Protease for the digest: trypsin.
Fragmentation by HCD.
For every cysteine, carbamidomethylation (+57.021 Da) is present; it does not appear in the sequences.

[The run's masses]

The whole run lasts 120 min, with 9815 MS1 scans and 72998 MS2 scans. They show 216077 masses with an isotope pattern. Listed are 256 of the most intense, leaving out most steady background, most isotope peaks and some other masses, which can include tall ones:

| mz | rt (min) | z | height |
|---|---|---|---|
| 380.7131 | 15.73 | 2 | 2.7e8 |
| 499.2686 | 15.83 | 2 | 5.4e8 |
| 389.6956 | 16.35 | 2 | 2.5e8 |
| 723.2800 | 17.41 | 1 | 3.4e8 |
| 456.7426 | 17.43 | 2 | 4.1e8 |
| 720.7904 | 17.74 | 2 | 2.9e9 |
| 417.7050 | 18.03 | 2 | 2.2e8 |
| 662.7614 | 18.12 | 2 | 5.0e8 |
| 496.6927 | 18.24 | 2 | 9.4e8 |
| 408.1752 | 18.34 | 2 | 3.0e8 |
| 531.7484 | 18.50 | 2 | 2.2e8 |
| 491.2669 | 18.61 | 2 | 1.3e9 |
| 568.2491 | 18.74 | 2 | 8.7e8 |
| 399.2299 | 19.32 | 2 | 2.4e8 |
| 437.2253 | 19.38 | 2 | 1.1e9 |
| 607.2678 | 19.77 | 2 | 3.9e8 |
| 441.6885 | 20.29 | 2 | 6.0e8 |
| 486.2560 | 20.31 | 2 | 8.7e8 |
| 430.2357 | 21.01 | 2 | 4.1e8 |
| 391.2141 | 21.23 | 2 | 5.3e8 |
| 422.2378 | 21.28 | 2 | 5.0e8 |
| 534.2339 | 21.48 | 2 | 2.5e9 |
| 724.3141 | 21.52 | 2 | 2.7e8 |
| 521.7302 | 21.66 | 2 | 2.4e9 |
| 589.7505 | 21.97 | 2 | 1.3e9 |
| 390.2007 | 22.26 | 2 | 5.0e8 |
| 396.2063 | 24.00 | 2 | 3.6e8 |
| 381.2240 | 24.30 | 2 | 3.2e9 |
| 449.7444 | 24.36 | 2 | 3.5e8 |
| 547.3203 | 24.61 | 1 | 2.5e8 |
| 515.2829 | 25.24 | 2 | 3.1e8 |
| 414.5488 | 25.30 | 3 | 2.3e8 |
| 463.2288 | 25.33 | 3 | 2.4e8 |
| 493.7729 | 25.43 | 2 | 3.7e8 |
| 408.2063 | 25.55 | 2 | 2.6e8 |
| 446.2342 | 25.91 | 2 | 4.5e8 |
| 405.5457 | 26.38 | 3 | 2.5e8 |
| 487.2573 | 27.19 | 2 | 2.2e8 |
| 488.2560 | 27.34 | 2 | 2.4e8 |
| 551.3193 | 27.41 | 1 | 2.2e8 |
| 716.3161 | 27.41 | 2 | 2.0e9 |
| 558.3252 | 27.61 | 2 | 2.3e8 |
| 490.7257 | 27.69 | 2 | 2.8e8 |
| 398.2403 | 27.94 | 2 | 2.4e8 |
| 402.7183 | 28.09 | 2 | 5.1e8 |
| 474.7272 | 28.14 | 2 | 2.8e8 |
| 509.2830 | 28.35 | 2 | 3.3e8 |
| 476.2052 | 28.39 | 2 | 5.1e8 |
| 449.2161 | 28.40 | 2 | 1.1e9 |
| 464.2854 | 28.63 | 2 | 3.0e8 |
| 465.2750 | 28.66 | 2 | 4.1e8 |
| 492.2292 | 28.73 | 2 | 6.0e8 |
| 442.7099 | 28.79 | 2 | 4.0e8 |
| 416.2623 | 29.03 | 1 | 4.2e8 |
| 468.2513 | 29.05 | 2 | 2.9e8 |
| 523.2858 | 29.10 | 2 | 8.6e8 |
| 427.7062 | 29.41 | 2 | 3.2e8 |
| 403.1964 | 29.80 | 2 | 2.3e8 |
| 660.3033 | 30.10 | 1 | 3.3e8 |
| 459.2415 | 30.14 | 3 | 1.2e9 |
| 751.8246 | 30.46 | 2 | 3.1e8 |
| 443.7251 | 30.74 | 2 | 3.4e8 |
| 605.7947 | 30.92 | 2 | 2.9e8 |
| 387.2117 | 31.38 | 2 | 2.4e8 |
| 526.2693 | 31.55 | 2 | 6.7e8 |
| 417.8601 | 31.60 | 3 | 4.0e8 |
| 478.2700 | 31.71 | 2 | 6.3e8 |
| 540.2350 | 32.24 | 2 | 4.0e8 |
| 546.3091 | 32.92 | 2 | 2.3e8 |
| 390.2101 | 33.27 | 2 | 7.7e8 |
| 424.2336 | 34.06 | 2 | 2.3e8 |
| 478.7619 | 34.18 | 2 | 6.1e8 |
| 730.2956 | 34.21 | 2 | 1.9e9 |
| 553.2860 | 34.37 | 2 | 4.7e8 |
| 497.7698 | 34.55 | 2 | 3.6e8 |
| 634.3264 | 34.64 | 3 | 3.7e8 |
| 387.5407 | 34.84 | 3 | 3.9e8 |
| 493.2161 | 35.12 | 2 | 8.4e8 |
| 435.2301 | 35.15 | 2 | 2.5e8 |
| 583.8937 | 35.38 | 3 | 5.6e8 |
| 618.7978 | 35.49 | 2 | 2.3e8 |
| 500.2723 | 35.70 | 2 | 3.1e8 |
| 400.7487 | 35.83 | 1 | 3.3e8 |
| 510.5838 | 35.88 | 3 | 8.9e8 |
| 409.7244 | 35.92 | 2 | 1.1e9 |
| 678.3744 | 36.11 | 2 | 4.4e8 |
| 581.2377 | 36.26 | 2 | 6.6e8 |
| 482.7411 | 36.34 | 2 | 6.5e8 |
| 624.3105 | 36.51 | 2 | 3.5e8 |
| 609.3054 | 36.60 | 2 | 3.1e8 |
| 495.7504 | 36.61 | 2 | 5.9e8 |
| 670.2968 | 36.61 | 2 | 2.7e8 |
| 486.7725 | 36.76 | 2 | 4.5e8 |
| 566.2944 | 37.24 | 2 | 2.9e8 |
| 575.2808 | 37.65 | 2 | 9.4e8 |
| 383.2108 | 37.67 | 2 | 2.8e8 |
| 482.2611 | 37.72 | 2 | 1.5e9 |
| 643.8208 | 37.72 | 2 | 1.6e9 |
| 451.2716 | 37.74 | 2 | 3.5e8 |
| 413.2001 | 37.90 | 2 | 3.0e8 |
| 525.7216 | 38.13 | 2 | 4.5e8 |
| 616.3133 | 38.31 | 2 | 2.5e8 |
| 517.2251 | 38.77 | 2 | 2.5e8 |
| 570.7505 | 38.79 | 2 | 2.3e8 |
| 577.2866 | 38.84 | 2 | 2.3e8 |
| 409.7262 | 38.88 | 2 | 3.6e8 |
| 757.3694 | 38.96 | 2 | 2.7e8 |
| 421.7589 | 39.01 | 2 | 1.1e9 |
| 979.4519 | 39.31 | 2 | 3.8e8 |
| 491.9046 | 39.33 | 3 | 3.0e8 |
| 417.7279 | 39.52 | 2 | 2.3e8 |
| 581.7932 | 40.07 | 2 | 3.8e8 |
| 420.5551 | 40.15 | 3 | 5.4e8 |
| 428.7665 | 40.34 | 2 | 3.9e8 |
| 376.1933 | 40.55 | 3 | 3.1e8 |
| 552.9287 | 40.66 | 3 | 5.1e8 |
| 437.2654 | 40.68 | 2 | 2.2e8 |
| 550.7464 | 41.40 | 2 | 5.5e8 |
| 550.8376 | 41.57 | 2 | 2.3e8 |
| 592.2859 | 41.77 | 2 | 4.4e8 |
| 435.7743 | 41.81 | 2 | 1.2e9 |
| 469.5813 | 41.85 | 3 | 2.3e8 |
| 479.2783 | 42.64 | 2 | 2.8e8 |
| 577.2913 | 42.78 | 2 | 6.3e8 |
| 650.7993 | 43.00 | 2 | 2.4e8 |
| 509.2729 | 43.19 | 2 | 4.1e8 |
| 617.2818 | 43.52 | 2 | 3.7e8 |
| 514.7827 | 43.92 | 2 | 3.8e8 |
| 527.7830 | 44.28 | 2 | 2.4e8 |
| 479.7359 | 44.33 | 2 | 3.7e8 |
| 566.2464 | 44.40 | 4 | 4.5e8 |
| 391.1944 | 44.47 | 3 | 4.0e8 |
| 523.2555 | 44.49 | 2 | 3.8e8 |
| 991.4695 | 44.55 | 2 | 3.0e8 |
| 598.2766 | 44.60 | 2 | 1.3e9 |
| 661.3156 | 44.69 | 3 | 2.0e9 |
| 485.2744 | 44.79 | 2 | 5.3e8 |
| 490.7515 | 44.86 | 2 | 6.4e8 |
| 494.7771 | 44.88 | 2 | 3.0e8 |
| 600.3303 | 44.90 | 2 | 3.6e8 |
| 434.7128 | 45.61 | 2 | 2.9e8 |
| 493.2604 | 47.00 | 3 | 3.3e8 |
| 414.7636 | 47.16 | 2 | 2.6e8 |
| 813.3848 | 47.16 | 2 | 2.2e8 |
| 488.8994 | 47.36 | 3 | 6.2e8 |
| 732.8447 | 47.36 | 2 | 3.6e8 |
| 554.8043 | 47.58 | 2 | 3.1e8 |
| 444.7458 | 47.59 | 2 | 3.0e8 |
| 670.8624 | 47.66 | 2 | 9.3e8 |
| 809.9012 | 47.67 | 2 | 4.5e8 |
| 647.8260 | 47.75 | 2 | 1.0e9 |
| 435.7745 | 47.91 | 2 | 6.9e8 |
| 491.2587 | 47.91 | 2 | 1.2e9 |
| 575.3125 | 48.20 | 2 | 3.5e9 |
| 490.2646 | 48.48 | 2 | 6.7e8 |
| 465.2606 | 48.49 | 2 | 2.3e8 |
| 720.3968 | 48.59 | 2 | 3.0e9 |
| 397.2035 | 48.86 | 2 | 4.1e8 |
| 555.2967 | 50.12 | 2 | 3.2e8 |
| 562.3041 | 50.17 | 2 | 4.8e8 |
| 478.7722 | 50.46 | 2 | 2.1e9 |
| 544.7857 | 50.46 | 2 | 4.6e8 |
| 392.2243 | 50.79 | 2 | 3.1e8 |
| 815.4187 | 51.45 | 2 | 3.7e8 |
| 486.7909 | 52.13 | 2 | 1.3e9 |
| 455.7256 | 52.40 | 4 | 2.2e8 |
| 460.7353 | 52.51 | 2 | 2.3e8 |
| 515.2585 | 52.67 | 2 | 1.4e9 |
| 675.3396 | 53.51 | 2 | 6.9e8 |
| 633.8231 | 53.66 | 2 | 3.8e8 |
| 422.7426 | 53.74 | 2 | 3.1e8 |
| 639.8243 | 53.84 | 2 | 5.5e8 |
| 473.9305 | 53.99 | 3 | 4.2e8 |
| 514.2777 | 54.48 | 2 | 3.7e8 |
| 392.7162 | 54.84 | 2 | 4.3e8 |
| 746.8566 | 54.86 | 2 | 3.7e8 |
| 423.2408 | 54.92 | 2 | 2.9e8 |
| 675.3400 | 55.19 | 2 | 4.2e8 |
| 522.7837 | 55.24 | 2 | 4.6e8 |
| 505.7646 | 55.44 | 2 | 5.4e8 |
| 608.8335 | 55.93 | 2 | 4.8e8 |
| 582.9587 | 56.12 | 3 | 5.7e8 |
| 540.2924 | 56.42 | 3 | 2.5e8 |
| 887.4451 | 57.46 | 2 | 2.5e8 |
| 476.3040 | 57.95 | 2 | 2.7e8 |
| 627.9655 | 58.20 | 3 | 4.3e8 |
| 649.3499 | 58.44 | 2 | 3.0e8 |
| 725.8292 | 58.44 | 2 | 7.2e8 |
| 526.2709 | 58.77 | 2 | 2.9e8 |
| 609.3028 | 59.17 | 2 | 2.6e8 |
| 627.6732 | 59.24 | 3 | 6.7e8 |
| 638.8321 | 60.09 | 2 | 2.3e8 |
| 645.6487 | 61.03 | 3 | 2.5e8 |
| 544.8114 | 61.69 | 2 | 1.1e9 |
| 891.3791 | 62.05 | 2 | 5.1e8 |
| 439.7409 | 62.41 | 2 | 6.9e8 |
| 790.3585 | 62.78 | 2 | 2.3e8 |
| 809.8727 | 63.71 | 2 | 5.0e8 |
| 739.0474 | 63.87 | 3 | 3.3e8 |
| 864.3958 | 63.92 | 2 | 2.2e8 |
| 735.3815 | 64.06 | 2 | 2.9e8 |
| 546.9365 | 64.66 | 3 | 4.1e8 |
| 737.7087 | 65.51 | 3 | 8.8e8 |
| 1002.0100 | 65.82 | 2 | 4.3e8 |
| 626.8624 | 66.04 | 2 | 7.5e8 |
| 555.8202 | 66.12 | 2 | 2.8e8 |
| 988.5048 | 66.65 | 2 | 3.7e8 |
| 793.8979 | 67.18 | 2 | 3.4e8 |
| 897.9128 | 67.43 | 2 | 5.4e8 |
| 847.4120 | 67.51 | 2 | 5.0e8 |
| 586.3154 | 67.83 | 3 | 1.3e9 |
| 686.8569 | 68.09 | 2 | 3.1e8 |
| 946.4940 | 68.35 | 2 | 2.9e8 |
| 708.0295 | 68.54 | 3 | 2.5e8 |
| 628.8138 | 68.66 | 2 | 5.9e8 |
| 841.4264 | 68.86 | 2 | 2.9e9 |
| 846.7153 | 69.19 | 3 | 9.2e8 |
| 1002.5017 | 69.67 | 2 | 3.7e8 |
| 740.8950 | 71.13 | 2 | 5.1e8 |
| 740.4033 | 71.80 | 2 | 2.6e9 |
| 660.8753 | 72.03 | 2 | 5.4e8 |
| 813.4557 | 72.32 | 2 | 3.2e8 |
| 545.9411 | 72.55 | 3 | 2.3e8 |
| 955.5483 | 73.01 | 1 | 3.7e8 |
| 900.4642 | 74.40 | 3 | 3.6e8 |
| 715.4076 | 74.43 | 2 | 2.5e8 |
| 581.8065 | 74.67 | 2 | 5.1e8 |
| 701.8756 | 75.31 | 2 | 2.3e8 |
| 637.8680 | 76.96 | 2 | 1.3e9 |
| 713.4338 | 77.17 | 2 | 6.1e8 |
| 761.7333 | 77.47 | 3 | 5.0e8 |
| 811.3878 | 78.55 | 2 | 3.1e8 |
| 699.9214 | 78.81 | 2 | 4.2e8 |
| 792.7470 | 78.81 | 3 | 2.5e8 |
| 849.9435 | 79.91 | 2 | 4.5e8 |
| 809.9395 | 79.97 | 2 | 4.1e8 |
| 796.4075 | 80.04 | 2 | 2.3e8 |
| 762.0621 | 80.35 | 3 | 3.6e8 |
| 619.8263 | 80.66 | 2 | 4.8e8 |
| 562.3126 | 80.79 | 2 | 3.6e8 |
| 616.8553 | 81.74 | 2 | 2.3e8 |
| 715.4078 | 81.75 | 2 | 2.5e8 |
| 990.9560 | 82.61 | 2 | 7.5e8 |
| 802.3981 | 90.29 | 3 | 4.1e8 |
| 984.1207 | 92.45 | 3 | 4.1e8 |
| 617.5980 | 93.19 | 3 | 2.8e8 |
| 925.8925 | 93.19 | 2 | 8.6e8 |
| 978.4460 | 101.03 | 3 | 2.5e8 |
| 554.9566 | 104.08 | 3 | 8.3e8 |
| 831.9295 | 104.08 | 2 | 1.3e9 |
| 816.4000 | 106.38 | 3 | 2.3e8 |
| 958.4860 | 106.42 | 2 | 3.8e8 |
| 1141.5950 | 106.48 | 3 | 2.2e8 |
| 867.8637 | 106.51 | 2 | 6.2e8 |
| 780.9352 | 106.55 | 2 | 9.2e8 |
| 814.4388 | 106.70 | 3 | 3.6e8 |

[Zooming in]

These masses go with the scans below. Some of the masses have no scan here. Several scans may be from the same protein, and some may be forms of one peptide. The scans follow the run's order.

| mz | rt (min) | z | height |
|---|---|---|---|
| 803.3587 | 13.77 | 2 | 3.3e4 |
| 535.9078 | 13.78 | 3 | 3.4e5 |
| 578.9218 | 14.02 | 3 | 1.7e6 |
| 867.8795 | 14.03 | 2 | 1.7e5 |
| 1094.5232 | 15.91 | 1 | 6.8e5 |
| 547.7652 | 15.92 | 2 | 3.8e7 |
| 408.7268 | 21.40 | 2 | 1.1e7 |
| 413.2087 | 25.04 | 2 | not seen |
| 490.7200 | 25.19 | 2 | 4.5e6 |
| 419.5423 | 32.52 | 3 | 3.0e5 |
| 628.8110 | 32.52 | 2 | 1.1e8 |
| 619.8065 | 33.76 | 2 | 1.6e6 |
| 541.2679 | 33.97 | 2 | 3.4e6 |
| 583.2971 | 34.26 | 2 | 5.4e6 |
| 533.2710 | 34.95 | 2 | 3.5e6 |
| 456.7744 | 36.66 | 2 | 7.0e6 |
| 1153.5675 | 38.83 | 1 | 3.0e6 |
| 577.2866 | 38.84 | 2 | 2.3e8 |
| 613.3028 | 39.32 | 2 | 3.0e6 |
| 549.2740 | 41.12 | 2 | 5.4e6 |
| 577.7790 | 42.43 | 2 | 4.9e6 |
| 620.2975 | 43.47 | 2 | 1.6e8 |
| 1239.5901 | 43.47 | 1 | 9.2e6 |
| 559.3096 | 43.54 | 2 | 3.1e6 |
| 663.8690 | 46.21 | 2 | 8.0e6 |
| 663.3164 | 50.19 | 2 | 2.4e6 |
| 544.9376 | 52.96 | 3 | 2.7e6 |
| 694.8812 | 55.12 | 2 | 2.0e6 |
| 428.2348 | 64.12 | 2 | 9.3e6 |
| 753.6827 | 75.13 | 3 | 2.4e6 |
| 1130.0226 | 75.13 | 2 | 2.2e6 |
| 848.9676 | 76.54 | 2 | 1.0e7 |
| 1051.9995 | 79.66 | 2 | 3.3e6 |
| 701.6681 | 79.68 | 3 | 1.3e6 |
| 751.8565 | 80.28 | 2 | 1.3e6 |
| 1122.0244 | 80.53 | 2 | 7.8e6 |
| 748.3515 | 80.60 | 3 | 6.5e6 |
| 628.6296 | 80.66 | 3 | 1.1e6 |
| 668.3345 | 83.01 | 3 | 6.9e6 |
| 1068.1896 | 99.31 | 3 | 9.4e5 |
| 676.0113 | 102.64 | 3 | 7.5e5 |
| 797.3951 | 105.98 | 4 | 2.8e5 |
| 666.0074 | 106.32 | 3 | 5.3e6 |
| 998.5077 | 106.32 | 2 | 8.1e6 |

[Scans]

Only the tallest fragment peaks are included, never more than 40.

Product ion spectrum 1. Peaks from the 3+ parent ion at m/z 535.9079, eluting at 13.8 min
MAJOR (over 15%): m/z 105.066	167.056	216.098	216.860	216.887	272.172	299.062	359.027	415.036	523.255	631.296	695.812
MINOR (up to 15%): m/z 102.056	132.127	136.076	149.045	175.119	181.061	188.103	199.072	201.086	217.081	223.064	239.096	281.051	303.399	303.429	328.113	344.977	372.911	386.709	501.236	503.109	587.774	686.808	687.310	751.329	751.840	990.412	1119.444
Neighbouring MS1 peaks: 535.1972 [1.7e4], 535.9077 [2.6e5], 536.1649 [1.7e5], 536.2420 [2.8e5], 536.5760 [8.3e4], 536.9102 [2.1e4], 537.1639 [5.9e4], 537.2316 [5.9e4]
Fragment matches:
102.056: imm. E
175.119: y1
188.103: a2
199.072: b2-NH3
216.098: b2
272.172: y2
328.113: b3-NH3
386.709: y6++
523.255: y9++
587.774: y10++
631.296: y11++
686.808: y12-H2O++
687.310: y12-H2O++ 13C
695.812: y12++
751.329: y13-NH3++
Match: SQESEGSESQREPR 99%

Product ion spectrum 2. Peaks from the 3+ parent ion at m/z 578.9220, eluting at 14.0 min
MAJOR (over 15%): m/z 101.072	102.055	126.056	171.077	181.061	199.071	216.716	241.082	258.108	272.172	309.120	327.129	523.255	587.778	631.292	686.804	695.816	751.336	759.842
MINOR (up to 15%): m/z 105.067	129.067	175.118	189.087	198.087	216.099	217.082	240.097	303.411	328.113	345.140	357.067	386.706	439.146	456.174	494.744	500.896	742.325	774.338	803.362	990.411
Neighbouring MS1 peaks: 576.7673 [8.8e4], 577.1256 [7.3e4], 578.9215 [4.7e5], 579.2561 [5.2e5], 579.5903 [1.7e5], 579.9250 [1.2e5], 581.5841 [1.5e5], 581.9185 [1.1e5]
Relative to scan 1, the neutral mass is about 129.04 Da heavier. The peaks in common include that scan's y1, y2, y6++, y9++, y10++, y11++ and y12++. Shifted by that mass: that scan's b2 to 345.140 (b3 here).
Fragment matches:
101.072: imm. Q
102.055: a1
175.118: y1
189.087: a2
198.087: SQ-H2O internal
199.071: b2-H2O
216.099: SQ internal
217.082: b2
240.097: QE-H2O internal
258.108: QE internal
272.172: y2
327.129: b3-H2O
328.113: b3-NH3
345.140: b3
386.706: y6++
456.174: b4-H2O
494.744: y8++
523.255: y9++
587.778: y10++
631.292: y11++
686.804: y12-H2O++
695.816: y12++
751.336: y13-NH3++
759.842: y13++
803.362: y14++
Match: ESQESEGSESQREPR 99%

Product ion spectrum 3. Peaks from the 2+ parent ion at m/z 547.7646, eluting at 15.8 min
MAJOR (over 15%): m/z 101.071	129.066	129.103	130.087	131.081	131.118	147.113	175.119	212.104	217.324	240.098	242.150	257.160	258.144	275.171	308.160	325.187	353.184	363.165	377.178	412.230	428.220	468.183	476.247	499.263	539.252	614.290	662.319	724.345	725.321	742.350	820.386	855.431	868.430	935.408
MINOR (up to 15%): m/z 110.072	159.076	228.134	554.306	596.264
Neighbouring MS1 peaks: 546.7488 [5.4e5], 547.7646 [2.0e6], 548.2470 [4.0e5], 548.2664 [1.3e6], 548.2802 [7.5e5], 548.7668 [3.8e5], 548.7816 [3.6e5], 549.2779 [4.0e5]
Fragment matches:
101.071: imm. Q
110.072: imm. H
129.103: y1-H2O
130.087: y1-NH3
147.113: y1
212.104: a2
240.098: b2
242.150: QL internal
257.160: y2-H2O
258.144: y2-NH3
275.171: y2
325.187: a3
353.184: b3
363.165: y6-NH3++
412.230: y3
428.220: y7++
468.183: QDSH internal
499.263: y4
539.252: precursor-NH3++
596.264: b5
614.290: y5
724.345: y6-H2O
725.321: y6-NH3
742.350: y6
855.431: y7
Match: [-17.0265]-QQLQDSHQK 99%

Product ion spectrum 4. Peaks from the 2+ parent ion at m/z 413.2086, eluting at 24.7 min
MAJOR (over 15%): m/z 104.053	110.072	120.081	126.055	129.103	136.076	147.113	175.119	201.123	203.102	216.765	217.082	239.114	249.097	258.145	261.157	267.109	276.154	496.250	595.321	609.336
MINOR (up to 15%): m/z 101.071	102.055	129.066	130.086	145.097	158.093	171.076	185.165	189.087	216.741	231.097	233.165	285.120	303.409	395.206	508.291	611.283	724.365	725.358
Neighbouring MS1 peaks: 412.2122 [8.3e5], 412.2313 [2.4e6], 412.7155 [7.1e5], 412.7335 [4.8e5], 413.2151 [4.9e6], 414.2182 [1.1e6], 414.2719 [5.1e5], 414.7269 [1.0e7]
Fragment matches:
136.076: imm. Y
158.093: y1-NH3
175.119: y1
189.087: a2
217.082: b2
508.291: y4
609.336: y5
724.365: y6
Match: TDTYIGR 80%

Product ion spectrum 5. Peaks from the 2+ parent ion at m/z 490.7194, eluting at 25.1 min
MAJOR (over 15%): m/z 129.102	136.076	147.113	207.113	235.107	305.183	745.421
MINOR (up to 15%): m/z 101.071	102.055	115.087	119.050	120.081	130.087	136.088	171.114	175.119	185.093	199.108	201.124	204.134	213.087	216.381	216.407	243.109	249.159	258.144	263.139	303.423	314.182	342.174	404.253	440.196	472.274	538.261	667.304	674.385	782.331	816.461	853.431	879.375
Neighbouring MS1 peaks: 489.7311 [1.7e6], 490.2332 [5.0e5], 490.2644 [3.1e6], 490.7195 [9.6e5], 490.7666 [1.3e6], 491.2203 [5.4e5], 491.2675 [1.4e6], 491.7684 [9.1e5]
Fragment matches:
102.055: imm. E
120.081: imm. F
171.114: a2
175.119: y1
199.108: b2
440.196: y7++
538.261: y4
667.304: y5
782.331: y6
879.375: y7
Match: TPDEFSER 99%

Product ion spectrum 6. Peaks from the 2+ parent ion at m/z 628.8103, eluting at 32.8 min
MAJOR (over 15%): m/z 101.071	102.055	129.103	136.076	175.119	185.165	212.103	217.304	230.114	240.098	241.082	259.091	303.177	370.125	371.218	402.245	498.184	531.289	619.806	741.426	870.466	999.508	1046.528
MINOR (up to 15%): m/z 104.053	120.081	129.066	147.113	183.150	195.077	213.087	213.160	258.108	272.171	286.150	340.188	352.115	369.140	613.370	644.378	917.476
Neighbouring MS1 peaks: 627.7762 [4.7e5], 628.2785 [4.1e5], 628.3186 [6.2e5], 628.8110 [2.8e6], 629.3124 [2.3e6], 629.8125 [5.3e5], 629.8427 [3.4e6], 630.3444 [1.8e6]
Fragment matches:
101.071: a1
102.055: imm. E
175.119: y1
230.114: a2
240.098: b2-H2O
241.082: b2-NH3
258.108: b2
259.091: EE internal
286.150: y2-NH3
303.177: y2
340.188: EPL internal
369.140: b3-H2O
370.125: b3-NH3
371.218: y6++
402.245: y3
498.184: b4-H2O
531.289: y4
619.806: precursor-H2O++
644.378: y5
741.426: y6
870.466: y7
999.508: y8
Match: QEEEPLEVQR 99%

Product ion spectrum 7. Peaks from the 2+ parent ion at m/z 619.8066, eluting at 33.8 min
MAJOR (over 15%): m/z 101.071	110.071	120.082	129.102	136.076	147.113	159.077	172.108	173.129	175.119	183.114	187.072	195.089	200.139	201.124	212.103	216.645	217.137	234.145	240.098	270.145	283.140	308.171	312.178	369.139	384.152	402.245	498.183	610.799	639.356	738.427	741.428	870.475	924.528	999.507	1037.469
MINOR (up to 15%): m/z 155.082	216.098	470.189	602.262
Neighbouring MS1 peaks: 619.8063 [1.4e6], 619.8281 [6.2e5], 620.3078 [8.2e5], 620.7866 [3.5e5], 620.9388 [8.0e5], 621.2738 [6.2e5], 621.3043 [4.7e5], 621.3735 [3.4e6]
Against scan 6, the neutral mass is about 18.01 Da lighter. Recurring here: scan 6's y1, y3, y6, y7 and y8. Shifted by that mass: scan 6's b2 to 240.098.
Fragment matches:
101.071: a1
175.119: y1
212.103: a2
240.098: b2
369.139: b3
402.245: y3
470.189: a4
498.183: b4
610.799: precursor-H2O++
741.428: y6
870.475: y7
999.507: y8
Match: QE[-18.0106]EEPLEVQR 85%

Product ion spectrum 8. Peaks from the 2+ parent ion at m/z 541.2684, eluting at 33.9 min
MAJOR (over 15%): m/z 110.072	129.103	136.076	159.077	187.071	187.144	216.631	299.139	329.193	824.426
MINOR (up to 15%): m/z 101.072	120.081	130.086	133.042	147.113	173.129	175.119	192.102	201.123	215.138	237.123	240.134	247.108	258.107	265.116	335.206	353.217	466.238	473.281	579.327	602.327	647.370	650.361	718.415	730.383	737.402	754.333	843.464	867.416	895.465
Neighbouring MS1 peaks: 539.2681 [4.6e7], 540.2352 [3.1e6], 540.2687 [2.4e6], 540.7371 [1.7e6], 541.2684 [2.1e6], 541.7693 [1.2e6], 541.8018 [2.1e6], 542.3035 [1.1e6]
Fragment matches:
136.076: imm. Y
159.077: a2
175.119: y1
187.071: b2
258.107: b3
466.238: y4
579.327: y5
650.361: y6
737.402: y7
824.426: y8
895.465: y9
Match: DAASSAIYGAR 99%

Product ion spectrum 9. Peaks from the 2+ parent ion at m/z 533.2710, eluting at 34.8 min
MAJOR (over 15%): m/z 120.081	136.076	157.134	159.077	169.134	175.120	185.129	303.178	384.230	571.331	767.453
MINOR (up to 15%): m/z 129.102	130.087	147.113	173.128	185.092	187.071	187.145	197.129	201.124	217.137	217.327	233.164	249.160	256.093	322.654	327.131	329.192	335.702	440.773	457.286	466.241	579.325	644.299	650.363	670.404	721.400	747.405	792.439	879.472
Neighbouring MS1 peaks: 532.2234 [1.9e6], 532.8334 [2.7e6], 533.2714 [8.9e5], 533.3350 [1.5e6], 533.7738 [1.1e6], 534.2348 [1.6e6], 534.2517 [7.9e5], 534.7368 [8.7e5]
Fragment matches:
136.076: imm. Y
159.077: a2
175.120: y1
187.071: b2
256.093: b3-H2O
303.178: y3
327.131: b4-H2O
466.241: y4
579.325: y5
650.363: y6
721.400: y7
792.439: y8
879.472: y9
Match: DASAAAIYGAR 90%

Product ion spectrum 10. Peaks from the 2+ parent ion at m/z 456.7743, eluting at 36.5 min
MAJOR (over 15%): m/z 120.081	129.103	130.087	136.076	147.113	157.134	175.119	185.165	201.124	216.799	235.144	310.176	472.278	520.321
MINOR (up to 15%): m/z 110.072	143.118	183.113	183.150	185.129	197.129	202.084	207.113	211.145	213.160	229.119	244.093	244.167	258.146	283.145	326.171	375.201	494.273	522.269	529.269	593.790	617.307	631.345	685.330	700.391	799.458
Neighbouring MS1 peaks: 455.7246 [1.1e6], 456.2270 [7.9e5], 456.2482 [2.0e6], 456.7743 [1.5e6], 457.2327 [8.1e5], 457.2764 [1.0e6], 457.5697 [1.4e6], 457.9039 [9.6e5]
Fragment matches:
129.103: y1-H2O
130.087: y1-NH3
147.113: y1
185.165: a2
213.160: b2
244.167: y2
326.171: DIP internal
472.278: y4
700.391: y6
799.458: y7
Match: IVEVDIPK 98%

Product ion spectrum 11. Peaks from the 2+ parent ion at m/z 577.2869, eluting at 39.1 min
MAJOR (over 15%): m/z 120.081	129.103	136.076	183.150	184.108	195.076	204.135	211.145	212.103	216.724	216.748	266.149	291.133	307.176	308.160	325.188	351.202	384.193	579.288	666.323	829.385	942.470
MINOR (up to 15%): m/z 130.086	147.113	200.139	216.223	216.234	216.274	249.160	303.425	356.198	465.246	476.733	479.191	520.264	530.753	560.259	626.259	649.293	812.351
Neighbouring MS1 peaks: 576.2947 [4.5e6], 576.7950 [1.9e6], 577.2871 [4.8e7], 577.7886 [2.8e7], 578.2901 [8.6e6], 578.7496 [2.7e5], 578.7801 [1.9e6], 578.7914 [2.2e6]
Fragment matches:
120.081: imm. F
129.103: y1-H2O
130.086: y1-NH3
136.076: imm. Y
147.113: y1
183.150: PI-CO internal
184.108: a2
195.076: b2-NH3
204.135: y2
211.145: PI internal
212.103: b2
307.176: b3-H2O
308.160: b3-NH3
325.188: b3
351.202: y3
465.246: y4
479.191: YSNN internal
520.264: y9++
579.288: y5
649.293: y6-NH3
666.323: y6
812.351: y7-NH3
829.385: y7
942.470: y8
Match: NPIYSNNFGK 99%

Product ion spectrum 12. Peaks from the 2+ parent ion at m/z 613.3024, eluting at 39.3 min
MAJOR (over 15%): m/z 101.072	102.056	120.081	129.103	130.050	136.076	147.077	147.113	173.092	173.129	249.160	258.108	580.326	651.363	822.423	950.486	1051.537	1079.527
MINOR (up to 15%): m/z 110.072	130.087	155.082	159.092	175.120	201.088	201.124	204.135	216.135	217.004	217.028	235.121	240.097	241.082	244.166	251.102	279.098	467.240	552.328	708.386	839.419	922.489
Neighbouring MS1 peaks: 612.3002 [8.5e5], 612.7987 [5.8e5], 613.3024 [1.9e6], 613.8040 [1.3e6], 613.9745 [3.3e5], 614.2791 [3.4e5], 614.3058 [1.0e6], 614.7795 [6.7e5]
Fragment matches:
101.072: imm. Q
102.056: imm. E
120.081: imm. F
130.050: y1-NH3
136.076: imm. Y
147.077: y1
258.108: y2-H2O
467.240: b3
552.328: a4
580.326: b4
651.363: b5
708.386: b6
822.423: b7
922.489: a8
950.486: b8
1051.537: a9
1079.527: b9
Match: RFYLAGNQEQ 99%

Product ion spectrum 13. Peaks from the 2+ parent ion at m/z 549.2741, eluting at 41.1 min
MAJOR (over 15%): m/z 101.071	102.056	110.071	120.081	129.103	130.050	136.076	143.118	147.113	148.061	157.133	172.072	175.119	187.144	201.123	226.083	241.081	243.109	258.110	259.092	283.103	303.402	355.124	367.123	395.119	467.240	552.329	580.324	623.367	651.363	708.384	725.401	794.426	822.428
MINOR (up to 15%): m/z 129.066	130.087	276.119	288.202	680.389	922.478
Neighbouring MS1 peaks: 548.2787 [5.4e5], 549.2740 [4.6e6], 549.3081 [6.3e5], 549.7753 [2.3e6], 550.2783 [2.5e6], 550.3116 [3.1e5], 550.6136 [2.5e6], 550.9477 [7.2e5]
Relative to scan 12, this peptide measures about 128.06 Da lighter. Shared peaks include scan 12's b3, b4, b5, b6 and b7.
Fragment matches:
101.071: imm. Q
102.056: imm. E
120.081: imm. F
129.066: AG internal
130.050: y1-H2O
136.076: imm. Y
148.061: y1
172.072: GN internal
243.109: NQ internal
258.110: y2-H2O
259.092: y2-NH3
276.119: y2
467.240: b3
552.329: a4
580.324: b4
623.367: a5
651.363: b5
680.389: a6
708.384: b6
822.428: b7
Match: RFYLAGNQE 99%

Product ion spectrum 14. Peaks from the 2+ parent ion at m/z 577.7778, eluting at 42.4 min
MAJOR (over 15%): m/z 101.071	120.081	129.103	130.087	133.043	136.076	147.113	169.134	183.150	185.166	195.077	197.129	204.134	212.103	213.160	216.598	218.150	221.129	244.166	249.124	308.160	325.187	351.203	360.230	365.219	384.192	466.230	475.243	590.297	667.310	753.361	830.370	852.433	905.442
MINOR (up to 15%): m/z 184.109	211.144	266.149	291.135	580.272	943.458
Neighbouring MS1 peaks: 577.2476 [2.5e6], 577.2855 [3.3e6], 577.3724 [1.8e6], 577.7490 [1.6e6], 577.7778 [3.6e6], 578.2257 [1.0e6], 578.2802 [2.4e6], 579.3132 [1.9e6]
Relative to scan 11, this peptide measures about 0.98 Da heavier. Shared peaks include scan 11's b2, b3, y1, y2 and y3. Moved by the same mass: that scan's y4 to 466.230, y5 to 580.272, y6 to 667.310, y7 to 830.370, y8 to 943.458.
Fragment matches:
120.081: imm. F
129.103: y1-H2O
130.087: y1-NH3
136.076: imm. Y
147.113: y1
184.109: a2
195.077: b2-NH3
204.134: y2
212.103: b2
308.160: b3-NH3
325.187: b3
351.203: y3
466.230: y4
580.272: y5
667.310: y6
830.370: y7
943.458: y8
Match: NPIYSNN[+0.9840]FGK 95%

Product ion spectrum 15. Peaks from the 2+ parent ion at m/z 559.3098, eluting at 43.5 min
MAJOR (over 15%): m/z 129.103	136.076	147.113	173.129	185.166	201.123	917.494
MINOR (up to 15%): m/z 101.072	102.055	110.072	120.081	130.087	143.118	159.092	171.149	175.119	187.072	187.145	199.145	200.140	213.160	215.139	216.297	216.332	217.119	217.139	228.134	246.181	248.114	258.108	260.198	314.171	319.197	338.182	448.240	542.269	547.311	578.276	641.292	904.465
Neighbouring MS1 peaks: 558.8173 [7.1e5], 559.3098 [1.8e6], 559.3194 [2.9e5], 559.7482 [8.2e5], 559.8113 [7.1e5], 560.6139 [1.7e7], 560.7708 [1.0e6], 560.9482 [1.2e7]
Fragment matches:
102.055: imm. E
129.103: y1-H2O
130.087: y1-NH3
147.113: y1
173.129: a2
201.123: b2
258.108: GEA internal
314.171: EAI internal
319.197: y3
448.240: y4
547.311: y5
917.494: y9
Match: TVGEAIVEATK 99%

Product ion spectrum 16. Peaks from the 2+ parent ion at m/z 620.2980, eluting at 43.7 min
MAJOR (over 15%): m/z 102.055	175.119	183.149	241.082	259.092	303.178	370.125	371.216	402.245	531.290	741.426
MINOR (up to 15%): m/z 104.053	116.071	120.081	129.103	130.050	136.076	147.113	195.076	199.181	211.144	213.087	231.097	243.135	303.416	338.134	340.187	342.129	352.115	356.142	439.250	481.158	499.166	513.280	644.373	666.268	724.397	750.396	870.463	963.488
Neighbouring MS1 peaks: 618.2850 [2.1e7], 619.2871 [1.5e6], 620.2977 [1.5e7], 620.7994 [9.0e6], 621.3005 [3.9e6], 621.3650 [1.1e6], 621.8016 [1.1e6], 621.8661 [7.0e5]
Relative to scan 6, this peptide measures about 17.02 Da lighter. The peaks in common include that scan's y1, y2, y3, y4, y5, y6, y6++ and y7. Moved by the same mass: that scan's b2 to 241.082.
Fragment matches:
102.055: imm. E
175.119: y1
183.149: PL-CO internal
211.144: PL internal
213.087: a2
231.097: EE-CO internal
241.082: b2
243.135: LE internal
259.092: EE internal
303.178: y2
338.134: EEP-H2O internal
340.187: EPL internal
342.129: a3
352.115: b3-H2O
356.142: EEP internal
370.125: b3
371.216: y6++
402.245: y3
481.158: b4-H2O
499.166: b4
513.280: y4-H2O
531.290: y4
644.373: y5
724.397: y6-NH3
741.426: y6
870.463: y7
Match: [-17.0265]-QEEEPLEVQR 99%

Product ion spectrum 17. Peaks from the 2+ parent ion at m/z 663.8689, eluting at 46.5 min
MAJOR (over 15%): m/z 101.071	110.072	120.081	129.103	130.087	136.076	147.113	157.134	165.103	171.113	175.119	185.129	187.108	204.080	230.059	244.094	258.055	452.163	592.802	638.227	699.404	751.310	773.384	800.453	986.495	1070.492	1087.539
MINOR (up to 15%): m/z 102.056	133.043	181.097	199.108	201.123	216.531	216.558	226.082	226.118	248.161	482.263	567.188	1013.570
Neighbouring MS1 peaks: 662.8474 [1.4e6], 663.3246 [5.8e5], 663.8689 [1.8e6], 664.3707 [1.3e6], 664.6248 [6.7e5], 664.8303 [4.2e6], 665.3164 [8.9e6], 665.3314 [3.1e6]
Fragment matches: no ion series assigned
Match: unidentified

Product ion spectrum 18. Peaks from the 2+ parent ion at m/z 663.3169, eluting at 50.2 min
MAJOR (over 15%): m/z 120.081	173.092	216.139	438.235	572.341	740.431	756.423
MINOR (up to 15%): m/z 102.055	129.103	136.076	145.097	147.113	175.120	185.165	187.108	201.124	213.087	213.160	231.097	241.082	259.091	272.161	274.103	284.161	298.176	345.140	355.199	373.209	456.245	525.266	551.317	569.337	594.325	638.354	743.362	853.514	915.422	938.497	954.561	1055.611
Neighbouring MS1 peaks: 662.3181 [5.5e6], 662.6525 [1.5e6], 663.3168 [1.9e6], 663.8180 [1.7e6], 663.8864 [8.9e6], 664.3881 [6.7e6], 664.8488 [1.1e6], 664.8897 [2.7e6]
Fragment matches:
102.055: a1
120.081: imm. F
129.103: y1-H2O
147.113: y1
231.097: a2
241.082: b2-H2O
259.091: b2
438.235: y4
525.266: y5
638.354: y6
938.497: y10
Match: EEEGGSVLSGFSK 99%

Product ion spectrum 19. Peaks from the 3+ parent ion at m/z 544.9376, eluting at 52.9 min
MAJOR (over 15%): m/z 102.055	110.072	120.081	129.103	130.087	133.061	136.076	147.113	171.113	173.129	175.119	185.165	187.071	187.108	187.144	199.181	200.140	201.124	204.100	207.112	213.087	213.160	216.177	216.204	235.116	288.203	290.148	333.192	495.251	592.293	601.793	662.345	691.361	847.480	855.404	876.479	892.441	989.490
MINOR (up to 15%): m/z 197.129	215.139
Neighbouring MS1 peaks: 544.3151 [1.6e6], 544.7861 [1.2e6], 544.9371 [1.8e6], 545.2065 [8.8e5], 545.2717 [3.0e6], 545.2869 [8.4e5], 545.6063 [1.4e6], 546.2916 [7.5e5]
Fragment matches:
110.072: imm. H
120.081: imm. F
133.061: y1
136.076: imm. Y
187.071: y2-NH3
204.100: y2
592.293: b5
601.793: b10++
691.361: b6
Match: KNAMFVPHYNLNAN 90%

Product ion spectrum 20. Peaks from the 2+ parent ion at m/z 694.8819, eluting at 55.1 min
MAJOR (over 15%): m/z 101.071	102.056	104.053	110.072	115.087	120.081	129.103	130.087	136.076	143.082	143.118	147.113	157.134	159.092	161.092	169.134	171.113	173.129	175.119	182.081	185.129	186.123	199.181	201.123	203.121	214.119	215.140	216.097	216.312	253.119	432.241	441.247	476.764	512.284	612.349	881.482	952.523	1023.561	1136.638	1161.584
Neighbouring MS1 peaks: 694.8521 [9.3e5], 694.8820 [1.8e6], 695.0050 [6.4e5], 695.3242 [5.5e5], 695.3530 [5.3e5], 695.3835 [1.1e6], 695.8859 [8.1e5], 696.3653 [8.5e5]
Fragment matches:
102.056: imm. E
115.087: AA-CO internal
136.076: imm. Y
143.082: AA internal
157.134: AL-CO internal
182.081: y1
185.129: AL internal
186.123: VN-CO internal
214.119: VN internal
253.119: y2
432.241: b8-H2O++
441.247: b8++
476.764: b9++
512.284: b10++
612.349: b5
881.482: b8
952.523: b9
1023.561: b10
1136.638: b11
Match: RIVNEPTAAALAY 99%

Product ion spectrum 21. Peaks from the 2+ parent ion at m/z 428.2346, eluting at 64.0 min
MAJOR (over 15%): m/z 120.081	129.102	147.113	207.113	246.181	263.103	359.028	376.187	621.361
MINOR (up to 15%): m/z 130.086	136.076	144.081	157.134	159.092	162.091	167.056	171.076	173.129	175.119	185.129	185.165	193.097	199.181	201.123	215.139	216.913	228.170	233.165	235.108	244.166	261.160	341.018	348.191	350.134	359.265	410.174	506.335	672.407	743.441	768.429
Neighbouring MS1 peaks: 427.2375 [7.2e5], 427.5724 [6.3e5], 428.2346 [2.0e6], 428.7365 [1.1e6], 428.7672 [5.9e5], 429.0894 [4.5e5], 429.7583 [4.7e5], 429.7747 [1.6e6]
Fragment matches:
120.081: imm. F
129.102: y1-H2O
130.086: y1-NH3
147.113: y1
207.113: a2
235.108: b2
263.103: FD internal
350.134: b3
359.265: y3
410.174: FDF internal
506.335: y4
621.361: y5
768.429: y6
Match: SFDFVIK 90%; or SFDFIVK 10%
Two adjacent residues could be the other way round.

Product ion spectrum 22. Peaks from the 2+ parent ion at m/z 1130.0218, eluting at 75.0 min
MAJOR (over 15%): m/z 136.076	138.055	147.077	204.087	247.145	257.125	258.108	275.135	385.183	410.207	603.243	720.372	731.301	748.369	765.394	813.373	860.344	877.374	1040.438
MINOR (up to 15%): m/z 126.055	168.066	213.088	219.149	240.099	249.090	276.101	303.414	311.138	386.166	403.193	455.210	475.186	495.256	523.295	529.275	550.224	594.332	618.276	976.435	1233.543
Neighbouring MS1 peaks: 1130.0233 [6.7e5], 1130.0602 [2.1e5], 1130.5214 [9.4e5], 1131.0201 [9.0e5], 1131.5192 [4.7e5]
Fragment matches:
136.076: imm. Y
147.077: y1
213.088: PD internal
219.149: a2
247.145: b2
249.090: TM[+15.9949] internal
257.125: y2-H2O
258.108: y2-NH3
275.135: y2
276.101: M[+15.9949]Q internal
311.138: FY internal
385.183: y3-H2O
386.166: y3-NH3
403.193: y3
410.207: b3
475.186: PETM[+15.9949] internal
523.295: b4
594.332: b5
603.243: PETM[+15.9949]Q internal
618.276: PDIEY internal
731.301: PETM[+15.9949]QQ internal
748.369: b7-NH3
765.394: b7
813.373: y7-CH4SO
860.344: y7-NH3
877.374: y7
976.435: y8-CH4SO
1040.438: y8
Match: VFYLAGNPDIEYPETM[+15.9949]QQQ 98%

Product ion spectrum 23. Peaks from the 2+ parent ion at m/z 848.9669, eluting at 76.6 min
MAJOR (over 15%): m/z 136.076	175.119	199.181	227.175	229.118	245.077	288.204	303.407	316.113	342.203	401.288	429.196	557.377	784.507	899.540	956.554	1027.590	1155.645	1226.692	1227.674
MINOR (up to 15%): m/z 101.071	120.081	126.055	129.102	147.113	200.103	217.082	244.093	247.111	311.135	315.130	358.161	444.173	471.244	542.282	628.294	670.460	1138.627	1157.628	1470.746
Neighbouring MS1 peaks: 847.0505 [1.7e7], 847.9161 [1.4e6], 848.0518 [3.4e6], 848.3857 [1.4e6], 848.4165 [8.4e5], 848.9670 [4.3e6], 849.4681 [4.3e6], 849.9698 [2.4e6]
Fragment matches:
101.071: imm. Q
175.119: y1
199.181: a2
227.175: b2
229.118: LD internal
244.093: DQ internal
288.204: y2
342.203: b3
401.288: y3
444.173: DQGE[+14.0157] internal
670.460: y6
784.507: y7
899.540: y8
956.554: y9
1027.590: y10
1227.674: y12
1470.746: y14
Match: LLDQGE[+14.0157]AGDNVGLLLR 85%

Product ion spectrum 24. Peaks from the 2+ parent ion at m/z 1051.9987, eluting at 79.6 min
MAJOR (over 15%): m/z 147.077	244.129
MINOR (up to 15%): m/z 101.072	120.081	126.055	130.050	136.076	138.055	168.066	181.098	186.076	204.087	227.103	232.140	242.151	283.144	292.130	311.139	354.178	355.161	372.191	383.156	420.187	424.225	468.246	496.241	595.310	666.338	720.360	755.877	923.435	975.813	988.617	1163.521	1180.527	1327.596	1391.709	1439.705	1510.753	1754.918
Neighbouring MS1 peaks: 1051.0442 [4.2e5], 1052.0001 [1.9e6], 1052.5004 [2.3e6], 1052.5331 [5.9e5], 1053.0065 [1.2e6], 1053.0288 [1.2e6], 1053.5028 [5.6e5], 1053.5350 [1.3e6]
Fragment matches:
101.072: imm. Q
120.081: imm. F
130.050: y1-NH3
136.076: imm. Y
147.077: y1
227.103: y2-NH3
242.151: LQ internal
244.129: y2
283.144: a2
292.130: QY internal
311.139: b2
354.178: y3-H2O
355.161: y3-NH3
372.191: y3
420.187: QYQ internal
424.225: b3
923.435: b8
1163.521: b10-NH3
1180.527: b10
1327.596: b11
Match: FYLAGNQEQEFLQYQPQ 99%

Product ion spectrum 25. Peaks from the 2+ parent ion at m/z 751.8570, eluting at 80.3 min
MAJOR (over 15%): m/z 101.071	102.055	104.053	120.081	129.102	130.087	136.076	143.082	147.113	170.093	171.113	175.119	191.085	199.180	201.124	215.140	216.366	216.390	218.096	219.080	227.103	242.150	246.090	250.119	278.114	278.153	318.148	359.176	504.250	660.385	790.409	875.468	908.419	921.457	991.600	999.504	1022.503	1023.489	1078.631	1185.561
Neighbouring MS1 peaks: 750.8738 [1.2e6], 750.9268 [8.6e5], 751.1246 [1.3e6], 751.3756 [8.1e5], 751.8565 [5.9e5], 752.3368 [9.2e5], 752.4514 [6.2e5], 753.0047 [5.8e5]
Fragment matches:
102.055: imm. E
104.053: imm. M
120.081: imm. F
136.076: imm. Y
175.119: y1
191.085: a2
219.080: b2
227.103: PE internal
318.148: b3
790.409: y6
921.457: y7
1022.503: y8
1185.561: y9
Match: SMVYTMPEFLER 99%

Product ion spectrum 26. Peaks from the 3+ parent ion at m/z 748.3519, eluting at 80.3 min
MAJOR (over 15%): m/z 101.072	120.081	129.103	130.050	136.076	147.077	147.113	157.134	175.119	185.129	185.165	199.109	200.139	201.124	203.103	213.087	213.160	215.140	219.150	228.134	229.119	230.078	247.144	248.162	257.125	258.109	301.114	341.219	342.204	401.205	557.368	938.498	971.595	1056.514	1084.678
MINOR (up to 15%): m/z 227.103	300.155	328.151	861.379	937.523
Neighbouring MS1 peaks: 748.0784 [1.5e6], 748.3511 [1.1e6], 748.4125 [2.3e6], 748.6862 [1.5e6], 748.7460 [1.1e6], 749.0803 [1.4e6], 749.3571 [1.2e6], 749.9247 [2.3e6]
Relative to scan 22, the neutral mass is about 16.00 Da lighter. Recurring here: scan 22's b2 and y1. Shifted by that mass: scan 22's y7 to 861.379.
Fragment matches:
101.072: imm. Q
120.081: imm. F
130.050: y1-NH3
136.076: imm. Y
147.077: y1
219.150: a2
247.144: b2
257.125: y2-H2O
258.109: y2-NH3
328.151: PET internal
861.379: y7
Match: VFYLAGNPDIEYPETMQQQ 60%

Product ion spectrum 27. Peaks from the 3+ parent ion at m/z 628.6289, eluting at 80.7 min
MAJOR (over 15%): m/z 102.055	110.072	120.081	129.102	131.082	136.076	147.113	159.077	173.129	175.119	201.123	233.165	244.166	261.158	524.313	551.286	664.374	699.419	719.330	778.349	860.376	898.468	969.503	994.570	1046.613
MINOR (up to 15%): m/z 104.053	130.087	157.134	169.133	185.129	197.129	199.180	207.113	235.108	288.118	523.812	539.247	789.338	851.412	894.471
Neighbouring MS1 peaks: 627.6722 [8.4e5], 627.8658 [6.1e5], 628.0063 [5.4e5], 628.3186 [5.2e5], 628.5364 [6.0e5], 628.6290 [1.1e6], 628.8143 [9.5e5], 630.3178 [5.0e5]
Fragment matches: no ion series assigned
Match: unknown

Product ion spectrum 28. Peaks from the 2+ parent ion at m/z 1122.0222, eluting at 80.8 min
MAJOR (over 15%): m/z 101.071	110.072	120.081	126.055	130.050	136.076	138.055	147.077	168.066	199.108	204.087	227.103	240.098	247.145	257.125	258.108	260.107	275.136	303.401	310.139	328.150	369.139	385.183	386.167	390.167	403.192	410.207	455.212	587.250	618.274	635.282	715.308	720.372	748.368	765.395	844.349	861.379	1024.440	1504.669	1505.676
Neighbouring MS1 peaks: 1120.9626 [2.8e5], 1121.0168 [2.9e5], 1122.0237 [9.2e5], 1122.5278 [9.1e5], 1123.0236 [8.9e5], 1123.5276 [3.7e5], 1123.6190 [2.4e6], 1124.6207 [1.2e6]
Against scan 22, this peptide measures about 16.00 Da lighter. The peaks in common include that scan's b2, b3, b7, y1, y2 and y3. Shifted by that mass: scan 22's y7 to 861.379, y8 to 1024.440.
Fragment matches:
101.071: imm. Q
120.081: imm. F
130.050: y1-NH3
136.076: imm. Y
147.077: y1
199.108: PE-CO internal
227.103: PE internal
247.145: b2
257.125: y2-H2O
258.108: y2-NH3
260.107: MQ internal
275.136: y2
310.139: PET-H2O internal
328.150: PET internal
385.183: y3-H2O
386.167: y3-NH3
390.167: EYP internal
403.192: y3
410.207: b3
455.212: PDIE internal
587.250: PETMQ internal
618.274: PDIEY internal
635.282: y5
715.308: PETMQQ internal
748.368: b7-NH3
765.395: b7
844.349: y7-NH3
861.379: y7
1024.440: y8
Match: VFYLAGNPDIEYPETMQQQ 99%

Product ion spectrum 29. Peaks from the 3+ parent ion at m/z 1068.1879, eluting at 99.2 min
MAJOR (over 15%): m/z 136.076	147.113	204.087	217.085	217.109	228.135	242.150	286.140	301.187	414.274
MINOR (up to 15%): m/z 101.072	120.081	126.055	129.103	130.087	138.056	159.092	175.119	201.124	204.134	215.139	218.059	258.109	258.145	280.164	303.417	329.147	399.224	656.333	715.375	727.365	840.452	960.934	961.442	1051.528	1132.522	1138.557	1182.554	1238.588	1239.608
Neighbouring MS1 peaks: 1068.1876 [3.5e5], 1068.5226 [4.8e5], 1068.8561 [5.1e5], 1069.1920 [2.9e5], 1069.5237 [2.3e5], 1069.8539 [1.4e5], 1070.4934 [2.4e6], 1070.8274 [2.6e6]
Fragment matches:
101.072: imm. Q
129.103: y1-H2O
130.087: y1-NH3
147.113: y1
204.134: y2
215.139: TI internal
218.059: GC internal
242.150: IQ internal
258.109: QE internal
258.145: a3
286.140: b3
301.187: y3
329.147: QEA internal
399.224: b4
414.274: y4
727.365: b7
840.452: b8
960.934: y19++
961.442: y19++ 13C
1051.528: b10-NH3
1132.522: y22++
1238.588: y24++
Match: EGVIQEALVETIGCSGM[+15.9949]THSAAM[+15.9949]AAEILPGK 90%

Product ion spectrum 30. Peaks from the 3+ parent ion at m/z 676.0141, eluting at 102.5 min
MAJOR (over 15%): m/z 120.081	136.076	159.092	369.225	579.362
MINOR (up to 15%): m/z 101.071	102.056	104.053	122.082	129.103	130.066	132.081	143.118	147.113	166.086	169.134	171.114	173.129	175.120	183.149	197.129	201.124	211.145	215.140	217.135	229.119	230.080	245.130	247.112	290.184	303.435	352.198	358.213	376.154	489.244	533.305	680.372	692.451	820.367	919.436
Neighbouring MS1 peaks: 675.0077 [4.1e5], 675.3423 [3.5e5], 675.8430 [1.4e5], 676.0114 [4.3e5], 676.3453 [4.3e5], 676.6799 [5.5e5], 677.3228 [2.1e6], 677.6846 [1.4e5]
Fragment matches: no ion series assigned
Match: no reliable match

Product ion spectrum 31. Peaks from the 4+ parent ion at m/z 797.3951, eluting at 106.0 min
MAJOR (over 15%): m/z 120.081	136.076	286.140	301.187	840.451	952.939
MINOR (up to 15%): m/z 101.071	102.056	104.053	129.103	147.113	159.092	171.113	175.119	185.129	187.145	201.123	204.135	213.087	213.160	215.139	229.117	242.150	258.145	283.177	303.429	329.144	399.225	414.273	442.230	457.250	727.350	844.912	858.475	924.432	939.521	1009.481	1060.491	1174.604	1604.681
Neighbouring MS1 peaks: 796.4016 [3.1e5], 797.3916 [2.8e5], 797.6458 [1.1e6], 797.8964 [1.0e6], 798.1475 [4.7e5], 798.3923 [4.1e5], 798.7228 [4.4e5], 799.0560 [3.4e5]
Against scan 29, the neutral mass is about 15.99 Da lighter. Recurring here: that scan's b3, b4, b8, y1, y2, y3 and y4. Shifted by that mass, divided by the ion's charge: that scan's y19++ to 952.939.
Fragment matches:
101.071: imm. Q
102.056: a1
104.053: imm. M
129.103: y1-H2O
147.113: y1
171.113: IG internal
185.129: AL internal
187.145: TI-CO internal
201.123: VE-CO internal
204.135: y2
213.160: VI internal
215.139: TI internal
229.117: VE internal
242.150: IQ internal
258.145: a3
283.177: y3-H2O
286.140: b3
301.187: y3
329.144: QEA internal
399.225: b4
414.273: y4
442.230: IQEA internal
840.451: b8
924.432: y18++
939.521: b9
952.939: y19++
1009.481: y20++
1174.604: y12
Match: EGVIQEALVETIGCSGMTHSAAM[+15.9949]AAEILPGK 85%; or EGVIQEALVETIGCSGM[+15.9949]THSAAMAAEILPGK 5%
Same sequence; the site is what is uncertain.

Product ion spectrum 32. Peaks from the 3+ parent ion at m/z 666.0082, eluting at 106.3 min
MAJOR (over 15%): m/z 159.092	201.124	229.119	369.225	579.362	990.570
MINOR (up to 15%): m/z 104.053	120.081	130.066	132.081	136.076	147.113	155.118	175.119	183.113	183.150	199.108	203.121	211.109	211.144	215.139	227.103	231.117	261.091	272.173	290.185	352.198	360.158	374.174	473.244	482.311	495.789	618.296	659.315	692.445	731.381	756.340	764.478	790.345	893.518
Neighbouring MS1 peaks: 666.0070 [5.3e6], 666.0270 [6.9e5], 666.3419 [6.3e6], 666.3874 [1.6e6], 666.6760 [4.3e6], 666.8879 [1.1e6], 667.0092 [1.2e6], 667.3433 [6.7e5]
Fragment matches:
104.053: imm. M
159.092: imm. W
175.119: y1
183.150: IP-CO internal
203.121: a2
211.144: IP internal
231.117: b2
261.091: ME internal
272.173: y2
290.185: y5++
352.198: y3-NH3
360.158: b3
369.225: y3
374.174: MEL internal
473.244: b4
482.311: y4
579.362: y5
692.445: y6
790.345: b7
Match: VMELMDAVDNWIPLPPR 99%

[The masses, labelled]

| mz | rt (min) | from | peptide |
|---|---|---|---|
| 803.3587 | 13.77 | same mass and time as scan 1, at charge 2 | SQESEGSESQREPR |
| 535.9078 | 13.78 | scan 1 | SQESEGSESQREPR |
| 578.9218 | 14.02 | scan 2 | ESQESEGSESQREPR |
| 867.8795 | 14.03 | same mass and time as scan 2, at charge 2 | ESQESEGSESQREPR |
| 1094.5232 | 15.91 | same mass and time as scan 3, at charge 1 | [-17.0265]-QQLQDSHQK |
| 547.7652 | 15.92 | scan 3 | [-17.0265]-QQLQDSHQK |
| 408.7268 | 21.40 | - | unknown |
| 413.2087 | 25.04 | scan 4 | TDTYIGR (uncertain) |
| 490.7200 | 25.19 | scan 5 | TPDEFSER |
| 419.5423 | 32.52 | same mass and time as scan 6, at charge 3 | QEEEPLEVQR |
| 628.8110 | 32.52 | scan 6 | QEEEPLEVQR |
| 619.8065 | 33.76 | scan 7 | QE[-18.0106]EEPLEVQR |
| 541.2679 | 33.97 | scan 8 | DAASSAIYGAR |
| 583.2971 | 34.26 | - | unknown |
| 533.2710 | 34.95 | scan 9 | DASAAAIYGAR |
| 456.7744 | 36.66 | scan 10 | IVEVDIPK |
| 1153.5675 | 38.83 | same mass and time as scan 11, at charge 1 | NPIYSNNFGK |
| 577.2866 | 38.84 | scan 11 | NPIYSNNFGK |
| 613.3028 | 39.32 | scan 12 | RFYLAGNQEQ |
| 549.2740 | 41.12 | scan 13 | RFYLAGNQE |
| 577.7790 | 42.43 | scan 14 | NPIYSNN[+0.9840]FGK |
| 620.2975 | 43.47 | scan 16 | [-17.0265]-QEEEPLEVQR |
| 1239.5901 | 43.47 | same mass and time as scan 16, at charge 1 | [-17.0265]-QEEEPLEVQR |
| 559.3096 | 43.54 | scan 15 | TVGEAIVEATK |
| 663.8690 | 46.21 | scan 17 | unknown |
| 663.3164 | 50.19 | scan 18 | EEEGGSVLSGFSK |
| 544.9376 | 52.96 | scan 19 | KNAMFVPHYNLNAN |
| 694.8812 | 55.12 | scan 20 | RIVNEPTAAALAY |
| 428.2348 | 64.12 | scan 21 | SFDFVIK |
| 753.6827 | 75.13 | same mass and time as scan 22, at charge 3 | VFYLAGNPDIEYPETM[+15.9949]QQQ |
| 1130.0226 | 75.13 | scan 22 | VFYLAGNPDIEYPETM[+15.9949]QQQ |
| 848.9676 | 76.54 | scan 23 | LLDQGE[+14.0157]AGDNVGLLLR |
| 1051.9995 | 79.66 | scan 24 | FYLAGNQEQEFLQYQPQ |
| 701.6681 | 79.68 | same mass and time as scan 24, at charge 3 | FYLAGNQEQEFLQYQPQ |
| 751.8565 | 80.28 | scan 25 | SMVYTMPEFLER |
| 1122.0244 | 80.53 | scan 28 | VFYLAGNPDIEYPETMQQQ |
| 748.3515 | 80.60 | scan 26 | VFYLAGNPDIEYPETMQQQ (uncertain) |
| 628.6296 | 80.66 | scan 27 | unknown |
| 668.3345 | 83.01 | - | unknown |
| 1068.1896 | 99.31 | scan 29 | EGVIQEALVETIGCSGM[+15.9949]THSAAM[+15.9949]AAEILPGK |
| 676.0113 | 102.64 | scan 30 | unknown |
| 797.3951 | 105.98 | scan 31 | EGVIQEALVETIGCSGMTHSAAM[+15.9949]AAEILPGK (site uncertain) |
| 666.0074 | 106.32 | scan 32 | VMELMDAVDNWIPLPPR |
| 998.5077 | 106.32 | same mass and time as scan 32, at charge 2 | VMELMDAVDNWIPLPPR |